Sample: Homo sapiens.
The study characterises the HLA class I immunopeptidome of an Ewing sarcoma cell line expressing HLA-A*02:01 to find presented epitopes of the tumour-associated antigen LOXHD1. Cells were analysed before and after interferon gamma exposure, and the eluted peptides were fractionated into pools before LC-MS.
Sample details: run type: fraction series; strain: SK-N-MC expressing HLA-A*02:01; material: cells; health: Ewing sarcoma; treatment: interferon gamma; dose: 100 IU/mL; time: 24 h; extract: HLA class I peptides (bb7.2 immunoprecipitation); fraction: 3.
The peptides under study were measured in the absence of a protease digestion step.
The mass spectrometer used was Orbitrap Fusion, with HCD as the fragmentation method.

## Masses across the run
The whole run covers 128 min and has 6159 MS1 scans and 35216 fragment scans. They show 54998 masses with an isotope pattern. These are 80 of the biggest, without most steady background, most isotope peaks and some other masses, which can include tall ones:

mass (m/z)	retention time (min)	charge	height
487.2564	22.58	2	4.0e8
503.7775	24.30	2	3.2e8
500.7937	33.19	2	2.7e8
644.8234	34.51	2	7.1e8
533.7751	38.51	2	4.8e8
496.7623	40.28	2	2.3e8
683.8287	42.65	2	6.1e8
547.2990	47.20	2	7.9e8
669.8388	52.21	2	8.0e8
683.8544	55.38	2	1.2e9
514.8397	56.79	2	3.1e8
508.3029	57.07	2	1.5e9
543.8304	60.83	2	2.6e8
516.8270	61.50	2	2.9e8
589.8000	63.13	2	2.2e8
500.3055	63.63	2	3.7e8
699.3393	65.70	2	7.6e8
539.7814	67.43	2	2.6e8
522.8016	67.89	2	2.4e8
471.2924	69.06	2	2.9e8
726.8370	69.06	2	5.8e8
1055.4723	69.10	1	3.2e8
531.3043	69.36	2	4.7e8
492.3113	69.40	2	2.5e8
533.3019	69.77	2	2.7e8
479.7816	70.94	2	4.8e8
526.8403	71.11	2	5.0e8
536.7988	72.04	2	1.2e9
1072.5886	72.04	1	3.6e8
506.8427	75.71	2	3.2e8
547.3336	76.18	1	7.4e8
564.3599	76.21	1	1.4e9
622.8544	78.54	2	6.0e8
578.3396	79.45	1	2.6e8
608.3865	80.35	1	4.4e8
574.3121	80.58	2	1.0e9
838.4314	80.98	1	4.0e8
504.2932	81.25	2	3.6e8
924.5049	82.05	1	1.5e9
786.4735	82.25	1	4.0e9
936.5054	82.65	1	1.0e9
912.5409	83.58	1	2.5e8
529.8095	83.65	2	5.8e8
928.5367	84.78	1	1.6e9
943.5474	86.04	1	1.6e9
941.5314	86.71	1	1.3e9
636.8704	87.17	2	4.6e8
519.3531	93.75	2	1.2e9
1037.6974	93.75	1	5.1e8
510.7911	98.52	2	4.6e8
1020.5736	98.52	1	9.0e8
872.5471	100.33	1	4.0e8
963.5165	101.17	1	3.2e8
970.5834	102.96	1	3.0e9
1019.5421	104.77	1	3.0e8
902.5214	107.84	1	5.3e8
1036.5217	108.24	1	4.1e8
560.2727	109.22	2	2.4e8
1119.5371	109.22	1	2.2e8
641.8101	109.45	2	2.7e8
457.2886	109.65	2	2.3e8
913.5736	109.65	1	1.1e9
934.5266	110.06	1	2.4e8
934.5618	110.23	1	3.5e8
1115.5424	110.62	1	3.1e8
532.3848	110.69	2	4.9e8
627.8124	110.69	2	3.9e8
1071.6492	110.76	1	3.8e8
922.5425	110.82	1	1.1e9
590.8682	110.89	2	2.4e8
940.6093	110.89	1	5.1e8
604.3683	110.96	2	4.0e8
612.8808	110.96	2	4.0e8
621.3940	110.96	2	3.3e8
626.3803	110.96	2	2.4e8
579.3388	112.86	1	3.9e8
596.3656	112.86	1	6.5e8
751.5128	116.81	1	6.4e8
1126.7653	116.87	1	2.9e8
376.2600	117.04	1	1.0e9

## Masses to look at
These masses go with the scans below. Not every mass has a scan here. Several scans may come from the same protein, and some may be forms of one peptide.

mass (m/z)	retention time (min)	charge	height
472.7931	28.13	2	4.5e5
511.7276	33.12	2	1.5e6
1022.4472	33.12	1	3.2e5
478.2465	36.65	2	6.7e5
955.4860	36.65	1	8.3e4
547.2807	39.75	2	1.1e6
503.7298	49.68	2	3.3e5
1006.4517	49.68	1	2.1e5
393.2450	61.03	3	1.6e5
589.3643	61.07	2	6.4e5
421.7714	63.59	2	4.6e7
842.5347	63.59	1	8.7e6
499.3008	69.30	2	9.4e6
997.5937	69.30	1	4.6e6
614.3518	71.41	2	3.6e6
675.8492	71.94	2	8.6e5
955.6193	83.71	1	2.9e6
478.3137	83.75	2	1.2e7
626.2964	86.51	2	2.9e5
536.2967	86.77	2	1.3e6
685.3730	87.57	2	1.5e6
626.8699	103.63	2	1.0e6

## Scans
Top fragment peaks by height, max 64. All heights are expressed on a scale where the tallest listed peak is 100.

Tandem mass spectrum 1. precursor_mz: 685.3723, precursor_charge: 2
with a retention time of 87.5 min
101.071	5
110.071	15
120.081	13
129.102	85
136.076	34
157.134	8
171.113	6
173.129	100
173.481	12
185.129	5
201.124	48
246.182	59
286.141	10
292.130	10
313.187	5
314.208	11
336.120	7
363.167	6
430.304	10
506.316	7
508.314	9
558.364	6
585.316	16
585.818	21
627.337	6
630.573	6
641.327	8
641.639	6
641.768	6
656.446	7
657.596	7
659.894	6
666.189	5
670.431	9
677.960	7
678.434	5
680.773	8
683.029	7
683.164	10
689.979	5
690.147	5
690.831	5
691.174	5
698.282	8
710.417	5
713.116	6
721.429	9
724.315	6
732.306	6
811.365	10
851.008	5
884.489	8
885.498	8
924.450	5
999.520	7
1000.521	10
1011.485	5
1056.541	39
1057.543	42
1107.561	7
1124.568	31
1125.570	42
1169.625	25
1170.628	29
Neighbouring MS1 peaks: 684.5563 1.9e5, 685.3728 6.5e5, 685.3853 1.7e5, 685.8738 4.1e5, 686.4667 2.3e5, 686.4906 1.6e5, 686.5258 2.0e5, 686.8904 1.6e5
Assigned peaks:
- 246.18: y2+ +KV
- 430.30: y4+ +AI
- 558.36: y5+ +Q
- 721.43: y6+ +Y
- 884.49: y7+ +Y
- 999.52: y8+ +D
- 1056.54: y9+ +G
- 1169.63: y10+ +L
- 585.32: y10++
- 201.12: b2+ +SL
- 314.21: b3+ +L
- 1011.49: b9+
- 1124.57: b10+ +I
- 173.13: a2+
- 157.13: AI-CO internal
- 171.11: LG internal
- 185.13: AI internal
- 286.14: LGD internal
- 292.13: YQ internal
- 313.19: QAI internal
- 336.12: GDY internal
- 363.17: YQA internal
- 101.07: imm Q
- 136.08: imm Y
- 585.82: y10++ isotope
- 885.50: y7+ isotope
- 1057.54: y9+ isotope
- 1125.57: b10+ isotope
- 1170.63: y10+ isotope
Best hit: SLLGDYYQAIKV
Assignment confidence: 99%

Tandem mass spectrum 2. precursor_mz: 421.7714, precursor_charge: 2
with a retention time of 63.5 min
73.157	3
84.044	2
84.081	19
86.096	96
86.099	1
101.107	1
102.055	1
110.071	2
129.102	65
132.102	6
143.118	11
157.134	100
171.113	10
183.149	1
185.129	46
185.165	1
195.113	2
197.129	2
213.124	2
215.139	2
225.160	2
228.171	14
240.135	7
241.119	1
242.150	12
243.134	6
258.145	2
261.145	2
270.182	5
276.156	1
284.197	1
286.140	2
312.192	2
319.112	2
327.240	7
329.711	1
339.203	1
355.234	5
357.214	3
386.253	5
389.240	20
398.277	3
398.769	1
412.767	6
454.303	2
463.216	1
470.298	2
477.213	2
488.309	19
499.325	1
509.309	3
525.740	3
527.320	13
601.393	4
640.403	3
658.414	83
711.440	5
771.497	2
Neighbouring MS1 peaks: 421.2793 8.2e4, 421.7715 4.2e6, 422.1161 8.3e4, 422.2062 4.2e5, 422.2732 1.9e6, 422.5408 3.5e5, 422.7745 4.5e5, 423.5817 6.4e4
Assigned peaks:
- 132.10: y1+ +L
- 261.15: y2+ +E
- 389.24: y3+ +K
- 488.31: y4+ +V
- 601.39: y5+ +L
- 658.41: y6+ +G
- 329.71: y6++
- 771.50: y7+ +L
- 386.25: y7++
- 185.13: b2+ +AL
- 242.15: b3+ +G
- 355.23: b4+ +L
- 454.30: b5+ +V
- 711.44: b7+ +KE
- 243.13: y2-H2O+
- 470.30: y4-H2O+
- 640.40: y6-H2O+
- 157.13: a2+
- 327.24: a4+
- 412.77: parent-H2O++
- 143.12: LG-CO internal
- 171.11: LG internal
- 228.17: VK internal
- 240.14: KE-H2O internal
- 258.15: KE internal
- 270.18: GLV internal
- 284.20: LGL internal
- 339.20: VKE-H2O internal
- 357.21: VKE internal
- 398.28: GLVK internal
- 84.04: imm E-H2O
- 84.08: imm K-NH3
- 86.10: imm L/I
- 101.11: imm K
- 102.06: imm E
Best hit: ALGLVKEL
Assignment confidence: 98%

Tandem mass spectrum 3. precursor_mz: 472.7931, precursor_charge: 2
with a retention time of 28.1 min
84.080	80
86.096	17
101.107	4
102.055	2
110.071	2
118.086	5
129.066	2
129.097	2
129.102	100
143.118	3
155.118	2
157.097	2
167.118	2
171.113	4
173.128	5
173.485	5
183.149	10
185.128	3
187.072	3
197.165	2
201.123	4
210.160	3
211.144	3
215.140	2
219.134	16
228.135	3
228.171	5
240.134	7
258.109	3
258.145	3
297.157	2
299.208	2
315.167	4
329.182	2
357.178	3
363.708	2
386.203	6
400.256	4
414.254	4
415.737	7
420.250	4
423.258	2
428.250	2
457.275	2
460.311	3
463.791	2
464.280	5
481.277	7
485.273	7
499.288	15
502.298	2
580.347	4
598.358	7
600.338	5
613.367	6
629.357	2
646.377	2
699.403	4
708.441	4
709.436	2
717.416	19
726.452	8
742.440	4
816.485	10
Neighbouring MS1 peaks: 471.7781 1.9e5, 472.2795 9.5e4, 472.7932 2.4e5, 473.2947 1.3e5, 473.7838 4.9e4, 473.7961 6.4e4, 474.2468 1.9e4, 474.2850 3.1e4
Assigned peaks:
- 118.09: y1+ +V
- 219.13: y2+ +T
- 460.31: y4+ +KI
- 646.38: y6+ +GE
- 717.42: y7+ +A
- 816.49: y8+ +V
- 228.17: b2+ +KV
- 299.21: b3+ +A
- 485.27: b5+ +GE
- 613.37: b6+ +K
- 726.45: b7+ +I
- 414.25: b8++ +T
- 201.12: y2-H2O+
- 629.36: y6-NH3+
- 699.40: y7-H2O+
- 210.16: b2-H2O+
- 211.14: b2-NH3+
- 708.44: b7-H2O+
- 101.11: a1+
- 457.28: a5+
- 463.79: parent-H2O++
- 464.28: parent-NH3++
- 228.14: VAG internal
- 258.11: AGE internal
- 297.16: GEK-H2O internal
- 315.17: GEK internal
- 357.18: VAGE internal
- 386.20: AGEK internal
- 428.25: GEKI internal
- 84.08: imm K-NH3
- 86.10: imm L/I
- 102.06: imm E
Best hit: KVAGEKITV
Assignment confidence: 98%

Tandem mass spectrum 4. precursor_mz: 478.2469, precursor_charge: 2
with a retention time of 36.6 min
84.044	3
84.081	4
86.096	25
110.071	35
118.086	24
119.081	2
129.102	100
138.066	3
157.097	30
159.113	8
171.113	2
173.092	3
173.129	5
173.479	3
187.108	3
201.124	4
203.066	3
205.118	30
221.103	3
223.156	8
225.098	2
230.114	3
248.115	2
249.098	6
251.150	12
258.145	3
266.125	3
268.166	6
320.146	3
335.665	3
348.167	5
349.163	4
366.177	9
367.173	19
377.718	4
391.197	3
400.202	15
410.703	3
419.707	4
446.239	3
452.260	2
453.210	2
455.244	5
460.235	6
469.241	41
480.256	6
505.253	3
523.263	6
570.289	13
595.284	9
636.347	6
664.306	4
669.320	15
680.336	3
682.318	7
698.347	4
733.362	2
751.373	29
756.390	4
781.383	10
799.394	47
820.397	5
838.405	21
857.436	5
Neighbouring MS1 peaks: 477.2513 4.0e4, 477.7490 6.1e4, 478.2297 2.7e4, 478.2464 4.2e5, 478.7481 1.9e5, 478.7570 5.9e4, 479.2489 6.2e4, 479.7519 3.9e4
Assigned peaks:
- 118.09: y1+ +V
- 205.12: y2+ +S
- 320.15: y3+ +D
- 570.29: y5+ +HL
- 698.35: y6+ +Q
- 799.39: y7+ +T
- 400.20: y7++
- 157.10: b2+ +GV
- 258.15: b3+ +T
- 523.26: b5+ +QH
- 636.35: b6+ +L
- 751.37: b7+ +D
- 838.41: b8+ +S
- 419.71: b8++
- 187.11: y2-H2O+
- 680.34: y6-H2O+
- 781.38: y7-H2O+
- 391.20: y7-H2O++
- 505.25: b5-H2O+
- 733.36: b7-H2O+
- 820.40: b8-H2O+
- 410.70: b8-H2O++
- 129.10: a2+
- 469.24: parent-H2O++
- 173.13: VT-CO internal
- 201.12: VT internal
- 203.07: DS internal
- 223.16: HL-CO internal
- 230.11: TQ internal
- 251.15: HL internal
- 266.13: QH internal
- 349.16: TQH-H2O internal
- 366.18: HLD internal
- 367.17: TQH internal
- 453.21: HLDS internal
- 480.26: TQHL internal
- 84.04: imm Q-NH3
- 86.10: imm L/I
- 110.07: imm H
Best hit: GVTQHLDSV
Assignment confidence: 99%

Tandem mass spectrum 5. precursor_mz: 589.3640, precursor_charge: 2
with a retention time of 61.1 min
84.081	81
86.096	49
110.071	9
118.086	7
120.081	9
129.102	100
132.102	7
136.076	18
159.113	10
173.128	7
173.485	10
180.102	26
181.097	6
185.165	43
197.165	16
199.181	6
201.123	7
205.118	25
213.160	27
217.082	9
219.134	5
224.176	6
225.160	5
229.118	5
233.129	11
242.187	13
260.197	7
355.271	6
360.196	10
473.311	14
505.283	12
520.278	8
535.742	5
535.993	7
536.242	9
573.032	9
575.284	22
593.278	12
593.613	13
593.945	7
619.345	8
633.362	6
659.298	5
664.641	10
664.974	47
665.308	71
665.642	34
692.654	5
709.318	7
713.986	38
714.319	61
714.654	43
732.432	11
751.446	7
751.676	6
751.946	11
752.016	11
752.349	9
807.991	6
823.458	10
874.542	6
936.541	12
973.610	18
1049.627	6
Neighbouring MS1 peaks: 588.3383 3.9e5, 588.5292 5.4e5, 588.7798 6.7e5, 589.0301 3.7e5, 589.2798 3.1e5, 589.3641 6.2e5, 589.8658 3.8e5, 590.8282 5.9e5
Assigned peaks:
- 118.09: y1+ +V
- 205.12: y2+ +S
- 823.46: y7+
- 936.54: y8+ +I
- 1049.63: y9+ +L
- 242.19: b2+ +KL
- 355.27: b3+ +I
- 874.54: b7+
- 973.61: b8+ +V
- 224.18: b2-H2O+
- 225.16: b2-NH3+
- 84.08: imm K-NH3
- 86.10: imm L/I
- 136.08: imm Y
Best hit: KLIYKDLVSV
Assignment confidence: 99%

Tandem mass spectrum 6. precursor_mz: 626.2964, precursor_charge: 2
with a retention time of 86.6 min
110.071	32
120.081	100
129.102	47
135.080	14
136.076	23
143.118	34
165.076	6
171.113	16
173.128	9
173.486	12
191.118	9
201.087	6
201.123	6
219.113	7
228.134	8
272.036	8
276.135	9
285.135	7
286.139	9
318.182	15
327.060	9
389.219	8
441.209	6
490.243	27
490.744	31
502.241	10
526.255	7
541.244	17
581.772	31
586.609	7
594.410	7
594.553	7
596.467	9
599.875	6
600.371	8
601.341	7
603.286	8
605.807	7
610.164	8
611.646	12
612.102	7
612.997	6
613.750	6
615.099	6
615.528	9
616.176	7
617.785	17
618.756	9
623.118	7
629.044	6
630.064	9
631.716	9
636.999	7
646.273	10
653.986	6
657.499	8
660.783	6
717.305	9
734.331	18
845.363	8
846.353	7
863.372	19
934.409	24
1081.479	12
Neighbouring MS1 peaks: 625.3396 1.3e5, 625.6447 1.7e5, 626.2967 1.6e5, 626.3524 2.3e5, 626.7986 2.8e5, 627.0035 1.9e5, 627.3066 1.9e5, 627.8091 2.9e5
Assigned peaks:
- 502.24: y4+
- 603.29: y5+ +T
- 734.33: y6+ +M
- 863.37: y7+ +E
- 934.41: y8+ +A
- 1081.48: y9+ +F
- 541.24: y9++
- 171.11: b2+ +GL
- 318.18: b3+ +F
- 389.22: b4+ +A
- 581.77: b10++
- 201.09: y2-NH3+
- 717.31: y6-NH3+
- 845.36: y7-H2O+
- 846.35: y7-NH3+
- 143.12: a2+
- 617.79: parent-NH3++
- 191.12: FA-CO internal
- 219.11: FA internal
- 276.14: FQ internal
- 285.14: HF internal
- 110.07: imm H
- 120.08: imm F
Best hit: GLFAEMTHFQA
Assignment confidence: 99%

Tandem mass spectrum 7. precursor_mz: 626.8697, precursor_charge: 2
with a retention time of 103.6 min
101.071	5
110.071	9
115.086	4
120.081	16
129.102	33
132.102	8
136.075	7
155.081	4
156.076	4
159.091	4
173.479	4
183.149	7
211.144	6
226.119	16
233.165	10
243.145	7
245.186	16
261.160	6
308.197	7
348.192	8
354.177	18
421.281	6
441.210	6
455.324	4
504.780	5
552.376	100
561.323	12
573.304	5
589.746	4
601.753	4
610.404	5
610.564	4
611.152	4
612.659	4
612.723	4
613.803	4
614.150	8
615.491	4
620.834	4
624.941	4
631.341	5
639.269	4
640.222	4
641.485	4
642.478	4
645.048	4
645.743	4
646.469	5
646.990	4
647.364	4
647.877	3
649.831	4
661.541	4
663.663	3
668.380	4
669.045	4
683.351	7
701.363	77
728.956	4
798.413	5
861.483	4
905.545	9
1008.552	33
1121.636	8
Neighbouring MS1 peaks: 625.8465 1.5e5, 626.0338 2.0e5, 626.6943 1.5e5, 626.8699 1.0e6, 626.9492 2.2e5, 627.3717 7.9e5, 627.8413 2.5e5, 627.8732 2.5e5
Assigned peaks:
- 132.10: y1+ +L
- 245.19: y2+ +L
- 455.32: y4+ +PL
- 552.38: y5+ +P
- 905.55: y8+ +PQQ
- 261.16: b2+ +FL
- 348.19: b3+ +S
- 573.30: b5+ +PQ
- 701.36: b6+ +Q
- 798.41: b7+ +P
- 1008.55: b9+ +PL
- 1121.64: b10+ +L
- 683.35: b6-H2O+
- 233.17: a2+
- 183.15: PL-CO internal
- 211.14: PL internal
- 226.12: PQ internal
- 308.20: PPL internal
- 354.18: PQQ internal
- 421.28: PPLL internal
- 441.21: SPQQ internal
- 101.07: imm Q
- 120.08: imm F
Best hit: FLSPQQPPLLL
Assignment confidence: 99%

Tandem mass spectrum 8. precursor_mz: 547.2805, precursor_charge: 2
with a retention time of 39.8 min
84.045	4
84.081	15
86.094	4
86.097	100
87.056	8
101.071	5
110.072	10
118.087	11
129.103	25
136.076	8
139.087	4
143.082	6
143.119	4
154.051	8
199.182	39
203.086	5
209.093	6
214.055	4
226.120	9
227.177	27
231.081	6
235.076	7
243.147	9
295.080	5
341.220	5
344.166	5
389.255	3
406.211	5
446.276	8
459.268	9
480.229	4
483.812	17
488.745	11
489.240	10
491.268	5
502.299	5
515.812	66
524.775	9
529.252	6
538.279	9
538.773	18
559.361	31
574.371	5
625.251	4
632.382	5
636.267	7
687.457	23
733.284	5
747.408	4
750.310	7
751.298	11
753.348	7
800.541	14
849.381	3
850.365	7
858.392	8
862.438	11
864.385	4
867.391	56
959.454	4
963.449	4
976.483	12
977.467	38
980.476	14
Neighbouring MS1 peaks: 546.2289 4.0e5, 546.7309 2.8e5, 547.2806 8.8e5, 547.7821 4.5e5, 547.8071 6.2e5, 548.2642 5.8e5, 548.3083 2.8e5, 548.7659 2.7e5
Assigned peaks:
- 118.09: y1+ +V
- 625.25: y5+
- 753.35: y6+ +K
- 867.39: y7+ +N
- 980.48: y8+ +L
- 227.18: b2+ +IL
- 341.22: b3+ +N
- 632.38: b5+ +KY
- 747.41: b6+ +D
- 862.44: b7+ +D
- 976.48: b8+ +N
- 488.75: b8++
- 849.38: y7-H2O+
- 850.37: y7-NH3+
- 963.45: y8-NH3+
- 959.45: b8-NH3+
- 480.23: b8-NH3++
- 199.18: a2+
- 538.28: parent-H2O++
- 538.77: parent-NH3++
- 243.15: NK internal
- 406.21: NKY internal
- 84.08: imm K-NH3
- 86.10: imm L/I
- 87.06: imm N
- 136.08: imm Y
Best hit: ILNKYDDNV
Assignment confidence: 99%

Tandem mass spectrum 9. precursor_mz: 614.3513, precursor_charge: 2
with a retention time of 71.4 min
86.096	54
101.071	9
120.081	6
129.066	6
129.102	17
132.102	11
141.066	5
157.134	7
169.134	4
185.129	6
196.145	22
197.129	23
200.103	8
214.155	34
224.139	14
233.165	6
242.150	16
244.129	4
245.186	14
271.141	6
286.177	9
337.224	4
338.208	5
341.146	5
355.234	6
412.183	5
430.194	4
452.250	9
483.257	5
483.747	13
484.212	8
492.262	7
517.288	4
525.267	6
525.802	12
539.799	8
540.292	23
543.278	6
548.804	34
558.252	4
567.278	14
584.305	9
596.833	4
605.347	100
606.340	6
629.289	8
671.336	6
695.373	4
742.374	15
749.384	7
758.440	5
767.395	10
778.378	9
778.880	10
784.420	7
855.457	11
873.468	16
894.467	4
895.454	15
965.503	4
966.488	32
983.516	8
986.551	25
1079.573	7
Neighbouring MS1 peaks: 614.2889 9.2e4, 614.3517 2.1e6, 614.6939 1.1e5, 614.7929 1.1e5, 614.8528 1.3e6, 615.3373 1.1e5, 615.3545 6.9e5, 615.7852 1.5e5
Assigned peaks:
- 132.10: y1+ +L
- 245.19: y2+ +L
- 758.44: y7+
- 873.47: y8+ +D
- 986.55: y9+ +L
- 242.15: b2+ +QL
- 355.23: b3+ +L
- 784.42: b7+
- 983.52: b9+ +QA
- 492.26: b9++
- 548.80: b10++ +L
- 855.46: y8-H2O+
- 224.14: b2-H2O+
- 337.22: b3-H2O+
- 338.21: b3-NH3+
- 452.25: b4-H2O+
- 567.28: b5-H2O+
- 695.37: b6-H2O+
- 767.40: b7-NH3+
- 894.47: b8-H2O+
- 895.45: b8-NH3+
- 965.50: b9-H2O+
- 966.49: b9-NH3+
- 483.26: b9-H2O++
- 483.75: b9-NH3++
- 1079.57: b10-NH3+
- 539.80: b10-H2O++
- 540.29: b10-NH3++
- 101.07: a1+
- 214.16: a2+
- 605.35: parent-H2O++
- 157.13: AL-CO internal
- 185.13: AL internal
- 200.10: AQ internal
- 244.13: DK internal
- 271.14: AQA internal
- 430.19: DDKA internal
- 86.10: imm L/I
Best hit: QLLDDKAQALL
Assignment confidence: 99%

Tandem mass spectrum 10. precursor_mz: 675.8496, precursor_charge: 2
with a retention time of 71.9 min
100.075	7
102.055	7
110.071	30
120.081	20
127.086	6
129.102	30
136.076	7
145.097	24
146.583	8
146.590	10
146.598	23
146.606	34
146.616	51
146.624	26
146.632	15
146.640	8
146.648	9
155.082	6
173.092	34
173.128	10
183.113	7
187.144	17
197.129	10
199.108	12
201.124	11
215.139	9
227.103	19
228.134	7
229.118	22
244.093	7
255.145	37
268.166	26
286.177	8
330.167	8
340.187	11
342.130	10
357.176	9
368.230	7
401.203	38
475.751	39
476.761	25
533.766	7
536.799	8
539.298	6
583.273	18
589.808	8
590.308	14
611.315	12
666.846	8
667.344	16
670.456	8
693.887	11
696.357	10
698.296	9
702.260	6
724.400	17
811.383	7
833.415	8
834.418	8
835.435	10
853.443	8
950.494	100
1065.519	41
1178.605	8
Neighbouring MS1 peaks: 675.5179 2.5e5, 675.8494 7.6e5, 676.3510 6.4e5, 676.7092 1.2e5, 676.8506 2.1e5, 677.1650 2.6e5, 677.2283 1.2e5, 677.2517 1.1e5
Assigned peaks:
- 255.15: y2+ +HV
- 368.23: y3+ +I
- 611.32: y5+ +NE
- 724.40: y6+ +L
- 853.44: y7+ +E
- 950.49: y8+ +P
- 475.75: y8++
- 1065.52: y9+ +D
- 1178.61: y10+ +I
- 589.81: y10++
- 173.09: b2+ +AT
- 286.18: b3+ +I
- 401.20: b4+ +D
- 100.08: y1-H2O+
- 835.44: y7-H2O+
- 155.08: b2-H2O+
- 268.17: b3-H2O+
- 145.10: a2+
- 666.85: parent-H2O++
- 187.14: TI-CO internal
- 197.13: TI-H2O internal
- 199.11: PE-CO internal
- 201.12: ID-CO internal
- 215.14: TI internal
- 227.10: PE internal
- 228.13: LN internal
- 229.12: ID internal
- 244.09: NE internal
- 330.17: TID internal
- 340.19: PEL internal
- 342.13: DPE internal
- 357.18: ELN internal
- 583.27: PELNE internal
- 696.36: PELNEI internal
- 102.06: imm E
- 110.07: imm H
Best hit: ATIDPELNEIHV
Assignment confidence: 99%

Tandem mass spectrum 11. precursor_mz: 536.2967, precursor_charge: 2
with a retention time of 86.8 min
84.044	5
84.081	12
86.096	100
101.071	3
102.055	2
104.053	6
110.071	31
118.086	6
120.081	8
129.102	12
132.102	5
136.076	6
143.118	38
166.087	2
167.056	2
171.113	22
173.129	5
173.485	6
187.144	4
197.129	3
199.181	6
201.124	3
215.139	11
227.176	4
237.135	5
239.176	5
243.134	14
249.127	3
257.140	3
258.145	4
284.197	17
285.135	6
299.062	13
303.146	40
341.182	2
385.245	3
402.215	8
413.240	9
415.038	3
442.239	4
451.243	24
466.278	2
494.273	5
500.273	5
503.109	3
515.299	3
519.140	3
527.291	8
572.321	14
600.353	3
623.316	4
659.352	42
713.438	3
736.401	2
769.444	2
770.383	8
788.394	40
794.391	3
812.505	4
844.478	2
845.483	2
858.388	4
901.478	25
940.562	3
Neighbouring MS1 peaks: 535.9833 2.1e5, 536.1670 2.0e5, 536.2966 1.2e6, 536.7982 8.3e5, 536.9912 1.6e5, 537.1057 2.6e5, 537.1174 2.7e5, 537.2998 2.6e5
Assigned peaks:
- 166.09: y1+ +F
- 303.15: y2+ +H
- 402.22: y3+ +V
- 515.30: y4+ +L
- 572.32: y5+ +G
- 659.35: y6+ +S
- 788.39: y7+ +E
- 901.48: y8+ +L
- 451.24: y8++
- 171.11: b2+ +GL
- 284.20: b3+ +L
- 413.24: b4+ +E
- 500.27: b5+ +S
- 769.44: b8+ +GLV
- 285.14: y2-H2O+
- 770.38: y7-H2O+
- 442.24: y8-H2O++
- 143.12: a2+
- 385.25: a4+
- 527.29: parent-H2O++
- 199.18: LL-CO internal
- 215.14: LE-CO internal
- 227.18: LL internal
- 237.14: VH internal
- 243.13: LE internal
- 258.15: SGL internal
- 84.04: imm E-H2O
- 86.10: imm L/I
- 102.06: imm E
- 110.07: imm H
- 120.08: imm F
Best hit: GLLESGLVHF
Assignment confidence: 99%

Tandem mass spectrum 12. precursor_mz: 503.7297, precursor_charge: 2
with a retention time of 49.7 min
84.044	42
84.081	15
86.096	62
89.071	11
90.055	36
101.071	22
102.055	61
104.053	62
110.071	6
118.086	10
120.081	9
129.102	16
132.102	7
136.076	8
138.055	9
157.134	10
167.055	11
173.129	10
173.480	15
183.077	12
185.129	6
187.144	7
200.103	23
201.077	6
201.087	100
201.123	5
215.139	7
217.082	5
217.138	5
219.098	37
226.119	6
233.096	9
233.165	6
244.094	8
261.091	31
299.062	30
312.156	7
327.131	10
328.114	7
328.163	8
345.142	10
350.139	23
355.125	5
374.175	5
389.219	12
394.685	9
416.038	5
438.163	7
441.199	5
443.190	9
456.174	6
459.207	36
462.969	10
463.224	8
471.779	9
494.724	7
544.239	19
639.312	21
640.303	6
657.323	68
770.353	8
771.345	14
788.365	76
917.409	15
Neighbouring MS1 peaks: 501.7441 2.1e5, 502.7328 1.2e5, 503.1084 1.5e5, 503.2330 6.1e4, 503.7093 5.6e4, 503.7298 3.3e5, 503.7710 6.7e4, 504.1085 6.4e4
Assigned peaks:
- 90.06: y1+ +A
- 219.10: y2+ +E
- 350.14: y3+ +M
- 463.22: y4+ +L
- 200.10: b2+ +AQ
- 328.16: b3+ +Q
- 443.19: b4+ +D
- 544.24: b5+ +T
- 657.32: b6+ +L
- 788.37: b7+ +M
- 917.41: b8+ +E
- 201.09: y2-H2O+
- 183.08: b2-NH3+
- 639.31: b6-H2O+
- 640.30: b6-NH3+
- 770.35: b7-H2O+
- 771.35: b7-NH3+
- 494.72: parent-H2O++
- 187.14: TL-CO internal
- 215.14: TL internal
- 217.08: DT internal
- 233.10: ME-CO internal
- 244.09: QD internal
- 261.09: ME internal
- 327.13: QDT-H2O internal
- 345.14: QDT internal
- 374.18: LME internal
- 84.04: imm E-H2O
- 86.10: imm L/I
- 101.07: imm Q
- 102.06: imm E
- 104.05: imm M
Best hit: AQQDTLMEA
Assignment confidence: 99%

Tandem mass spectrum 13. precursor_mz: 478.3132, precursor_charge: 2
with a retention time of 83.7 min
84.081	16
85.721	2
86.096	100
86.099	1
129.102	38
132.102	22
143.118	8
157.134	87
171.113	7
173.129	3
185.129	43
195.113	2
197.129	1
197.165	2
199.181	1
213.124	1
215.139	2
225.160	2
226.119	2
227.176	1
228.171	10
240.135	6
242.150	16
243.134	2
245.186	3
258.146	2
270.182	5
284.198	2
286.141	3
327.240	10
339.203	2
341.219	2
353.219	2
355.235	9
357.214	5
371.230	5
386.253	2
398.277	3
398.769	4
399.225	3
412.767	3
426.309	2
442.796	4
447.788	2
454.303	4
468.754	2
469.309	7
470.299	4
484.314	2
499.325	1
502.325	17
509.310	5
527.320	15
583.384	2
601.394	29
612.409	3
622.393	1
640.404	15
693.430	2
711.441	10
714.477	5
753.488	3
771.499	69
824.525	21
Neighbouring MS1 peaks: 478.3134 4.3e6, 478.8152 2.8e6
Relative to scan 2, this peptide measures about 113.08 Da heavier. Shared peaks include scan 2's b2+, b3+, b4+, b5+, b7+ and y1+. Shifted by that mass, divided by the ion's charge: that scan's y3+ to 502.33 (y4+ here), y4+ to 601.39 (y5+ here), y5+ to 714.48 (y6+ here), y6+ to 771.50 (y7+ here), y6++ to 386.25 (y7++ here).
Assigned peaks:
- 132.10: y1+ +L
- 245.19: y2+ +L
- 502.33: y4+ +KE
- 601.39: y5+ +V
- 714.48: y6+ +L
- 771.50: y7+ +G
- 386.25: y7++
- 442.80: y8++ +L
- 185.13: b2+ +AL
- 242.15: b3+ +G
- 355.24: b4+ +L
- 454.30: b5+ +V
- 711.44: b7+ +KE
- 824.53: b8+ +L
- 412.77: b8++
- 227.18: y2-H2O+
- 484.31: y4-H2O+
- 583.38: y5-H2O+
- 753.49: y7-H2O+
- 693.43: b7-H2O+
- 157.13: a2+
- 327.24: a4+
- 426.31: a5+
- 469.31: parent-H2O++
- 143.12: LG-CO internal
- 171.11: LG internal
- 215.14: EL-CO internal
- 228.17: VK internal
- 240.14: KE-H2O internal
- 243.13: EL internal
- 258.15: KE internal
- 270.18: GLV internal
- 284.20: LGL internal
- 339.20: VKE-H2O internal
- 353.22: KEL-H2O internal
- 357.21: VKE internal
- 371.23: KEL internal
- 398.28: GLVK internal
- 470.30: LVKE internal
- 84.08: imm K-NH3
- 86.10: imm L/I
Best hit: ALGLVKELL
Assignment confidence: 99%

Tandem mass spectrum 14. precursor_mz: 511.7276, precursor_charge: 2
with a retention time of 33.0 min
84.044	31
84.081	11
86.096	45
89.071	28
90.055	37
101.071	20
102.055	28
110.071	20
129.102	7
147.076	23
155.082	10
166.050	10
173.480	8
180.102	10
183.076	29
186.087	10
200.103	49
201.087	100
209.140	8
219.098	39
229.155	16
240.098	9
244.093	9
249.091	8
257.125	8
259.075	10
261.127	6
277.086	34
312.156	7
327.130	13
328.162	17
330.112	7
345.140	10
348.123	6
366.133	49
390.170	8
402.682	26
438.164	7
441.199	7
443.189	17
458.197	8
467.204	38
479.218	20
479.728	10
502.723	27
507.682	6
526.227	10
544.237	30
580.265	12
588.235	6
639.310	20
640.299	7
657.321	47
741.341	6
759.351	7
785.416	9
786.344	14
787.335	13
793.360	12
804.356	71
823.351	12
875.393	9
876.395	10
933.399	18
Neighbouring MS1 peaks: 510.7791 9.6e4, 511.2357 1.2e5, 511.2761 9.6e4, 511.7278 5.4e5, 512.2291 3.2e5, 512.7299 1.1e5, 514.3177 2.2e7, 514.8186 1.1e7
Against scan 12, the neutral mass is about 16.00 Da heavier. The peaks in common include that scan's b2+, b3+, b4+, b5+, b6+, y1+ and y2+. Moved by the same mass: that scan's b7+ to 804.36, b8+ to 933.40, y3+ to 366.13, y4+ to 479.22.
Assigned peaks:
- 90.06: y1+ +A
- 219.10: y2+ +E
- 366.13: y3+ +M[Oxidation]
- 479.22: y4+ +L
- 580.27: y5+ +T
- 823.35: y7+ +QD
- 200.10: b2+ +AQ
- 328.16: b3+ +Q
- 443.19: b4+ +D
- 544.24: b5+ +T
- 657.32: b6+ +L
- 804.36: b7+ +M[Oxidation]
- 933.40: b8+ +E
- 201.09: y2-H2O+
- 348.12: y3-H2O+
- 759.35: y7-CH4SO+
- 183.08: b2-NH3+
- 526.23: b5-H2O+
- 639.31: b6-H2O+
- 640.30: b6-NH3+
- 786.34: b7-H2O+
- 787.34: b7-NH3+
- 479.73: parent-CH4SO++
- 502.72: parent-H2O++
- 244.09: QD internal
- 249.09: M[Oxidation]E-CO internal
- 257.13: QQ internal
- 259.08: M[Oxidation]E-H2O internal
- 261.13: LM[Oxidation] internal
- 277.09: M[Oxidation]E internal
- 327.13: QDT-H2O internal
- 345.14: QDT internal
- 390.17: LM[Oxidation]E internal
- 84.04: imm E-H2O
- 86.10: imm L/I
- 101.07: imm Q
- 102.06: imm E
Best hit: AQQDTLM[Oxidation]EA
Assignment confidence: 99%

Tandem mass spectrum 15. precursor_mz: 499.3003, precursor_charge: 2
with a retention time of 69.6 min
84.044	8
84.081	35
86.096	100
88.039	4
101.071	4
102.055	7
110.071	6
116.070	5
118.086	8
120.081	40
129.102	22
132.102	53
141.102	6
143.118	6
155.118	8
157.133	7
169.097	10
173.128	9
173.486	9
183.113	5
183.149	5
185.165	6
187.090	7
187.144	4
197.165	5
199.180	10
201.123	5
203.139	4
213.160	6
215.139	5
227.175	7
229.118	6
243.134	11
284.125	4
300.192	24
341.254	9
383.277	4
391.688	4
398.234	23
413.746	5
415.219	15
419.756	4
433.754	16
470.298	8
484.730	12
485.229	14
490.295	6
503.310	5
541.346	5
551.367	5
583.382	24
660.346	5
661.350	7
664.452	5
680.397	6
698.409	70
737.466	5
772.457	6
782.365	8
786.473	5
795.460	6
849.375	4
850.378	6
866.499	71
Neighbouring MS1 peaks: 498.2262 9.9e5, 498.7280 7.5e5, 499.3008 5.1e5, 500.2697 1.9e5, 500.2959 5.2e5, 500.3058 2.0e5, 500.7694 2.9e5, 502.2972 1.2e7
Assigned peaks:
- 132.10: y1+ +L
- 203.14: y2+ +A
- 300.19: y3+ +P
- 415.22: y4+ +D
- 341.25: b3+ +KVL
- 470.30: b4+ +E
- 583.38: b5+ +L
- 698.41: b6+ +D
- 795.46: b7+ +P
- 398.23: b7++
- 866.50: b8+ +A
- 433.75: b8++
- 680.40: b6-H2O+
- 490.30: parent-H2O++
- 141.10: PA-CO internal
- 169.10: PA internal
- 185.17: VL-CO internal
- 201.12: LD-CO internal
- 213.16: VL internal
- 215.14: LE-CO internal
- 229.12: LD internal
- 243.13: LE internal
- 284.13: DPA internal
- 84.04: imm E-H2O
- 84.08: imm K-NH3
- 86.10: imm L/I
- 88.04: imm D
- 102.06: imm E
Best hit: KVLELDPAL
Assignment confidence: 99%

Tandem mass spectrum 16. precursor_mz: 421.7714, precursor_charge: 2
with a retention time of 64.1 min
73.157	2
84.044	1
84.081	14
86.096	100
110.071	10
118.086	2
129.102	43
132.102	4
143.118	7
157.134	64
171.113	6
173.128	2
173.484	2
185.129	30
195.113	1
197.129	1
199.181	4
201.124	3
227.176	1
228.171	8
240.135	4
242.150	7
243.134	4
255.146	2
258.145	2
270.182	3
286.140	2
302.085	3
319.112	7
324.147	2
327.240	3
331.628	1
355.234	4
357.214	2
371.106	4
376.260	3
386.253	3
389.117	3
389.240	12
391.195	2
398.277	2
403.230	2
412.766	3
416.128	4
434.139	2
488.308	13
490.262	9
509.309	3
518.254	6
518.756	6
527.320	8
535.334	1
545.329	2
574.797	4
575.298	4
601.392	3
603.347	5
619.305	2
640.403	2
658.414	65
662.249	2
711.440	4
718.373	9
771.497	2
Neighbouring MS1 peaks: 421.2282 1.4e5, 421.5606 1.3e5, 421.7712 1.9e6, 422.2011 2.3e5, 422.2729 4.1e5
Same precursor as scan 2. Recurring here: scan 2's b7+, y1+, y3+, y4+, y5+, y6+, y7+ and y7++.
Assigned peaks:
- 132.10: y1+ +L
- 389.24: y3+ +KE
- 488.31: y4+ +V
- 601.39: y5+ +L
- 658.41: y6+ +G
- 771.50: y7+ +L
- 386.25: y7++
- 185.13: b2+ +AL
- 242.15: b3+ +G
- 355.23: b4+ +L
- 711.44: b7+ +VKE
- 243.13: y2-H2O+
- 640.40: y6-H2O+
- 157.13: a2+
- 327.24: a4+
- 412.77: parent-H2O++
- 143.12: LG-CO internal
- 171.11: LG internal
- 228.17: VK internal
- 240.14: KE-H2O internal
- 258.15: KE internal
- 270.18: GLV internal
- 357.21: VKE internal
- 398.28: GLVK internal
- 84.04: imm E-H2O
- 84.08: imm K-NH3
- 86.10: imm L/I
Best hit: ALGLVKEL
Assignment confidence: 95%

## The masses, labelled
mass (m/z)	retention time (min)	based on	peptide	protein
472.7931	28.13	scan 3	KVAGEKITV	C1QBP
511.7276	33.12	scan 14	AQQDTLM[Oxidation]EA	ARHGEF2
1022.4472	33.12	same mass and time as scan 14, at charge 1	AQQDTLM[Oxidation]EA	ARHGEF2
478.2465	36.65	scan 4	GVTQHLDSV	ESPL1
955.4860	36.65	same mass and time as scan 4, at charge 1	GVTQHLDSV	ESPL1
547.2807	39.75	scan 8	ILNKYDDNV	AIP
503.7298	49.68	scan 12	AQQDTLMEA	ARHGEF2
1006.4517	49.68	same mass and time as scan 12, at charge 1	AQQDTLMEA	ARHGEF2
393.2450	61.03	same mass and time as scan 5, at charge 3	KLIYKDLVSV	CFAP300
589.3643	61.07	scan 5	KLIYKDLVSV	CFAP300
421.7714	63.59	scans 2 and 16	ALGLVKEL	ARHGEF2
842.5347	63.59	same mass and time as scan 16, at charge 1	ALGLVKEL	ARHGEF2
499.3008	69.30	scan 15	KVLELDPAL	AIP
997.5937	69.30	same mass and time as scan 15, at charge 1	KVLELDPAL	AIP
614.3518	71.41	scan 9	QLLDDKAQALL	ESPL1
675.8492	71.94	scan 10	ATIDPELNEIHV	MKLN1
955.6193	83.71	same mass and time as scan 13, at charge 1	ALGLVKELL	ARHGEF2
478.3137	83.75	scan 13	ALGLVKELL	ARHGEF2
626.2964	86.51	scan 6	GLFAEMTHFQA	ARHGEF2
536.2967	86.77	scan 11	GLLESGLVHF	CDK13 (or a close relative)
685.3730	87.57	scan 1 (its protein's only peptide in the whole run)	SLLGDYYQAIKV	EIF3L (rests on one peptide)
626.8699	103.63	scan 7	FLSPQQPPLLL	CDK13

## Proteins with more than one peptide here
- Scans 2, 6, 12, 13, 14 and 16: 4 peptides of Rho guanine nucleotide exchange factor 2 (ARHGEF2, Q92974). These scans cover residues 418-426, 613-623 and 757-765 of its 986 residues.
- Scans 4 and 9: 2 peptides of Separin (ESPL1, Q14674). These scans cover residues 672-682 and 1066-1074 of its 2120 residues.
- Scans 7 and 11: 2 peptides of Cyclin-dependent kinase 13 (CDK13, Q14004). These scans cover residues 31-41 and 800-809 of its 1512 residues. 1 of the peptides could also come from a close relative.
- Scans 8 and 15: 2 peptides of AH receptor-interacting protein (AIP, O00170). These scans cover residues 257-265 and 290-298 of its 330 residues.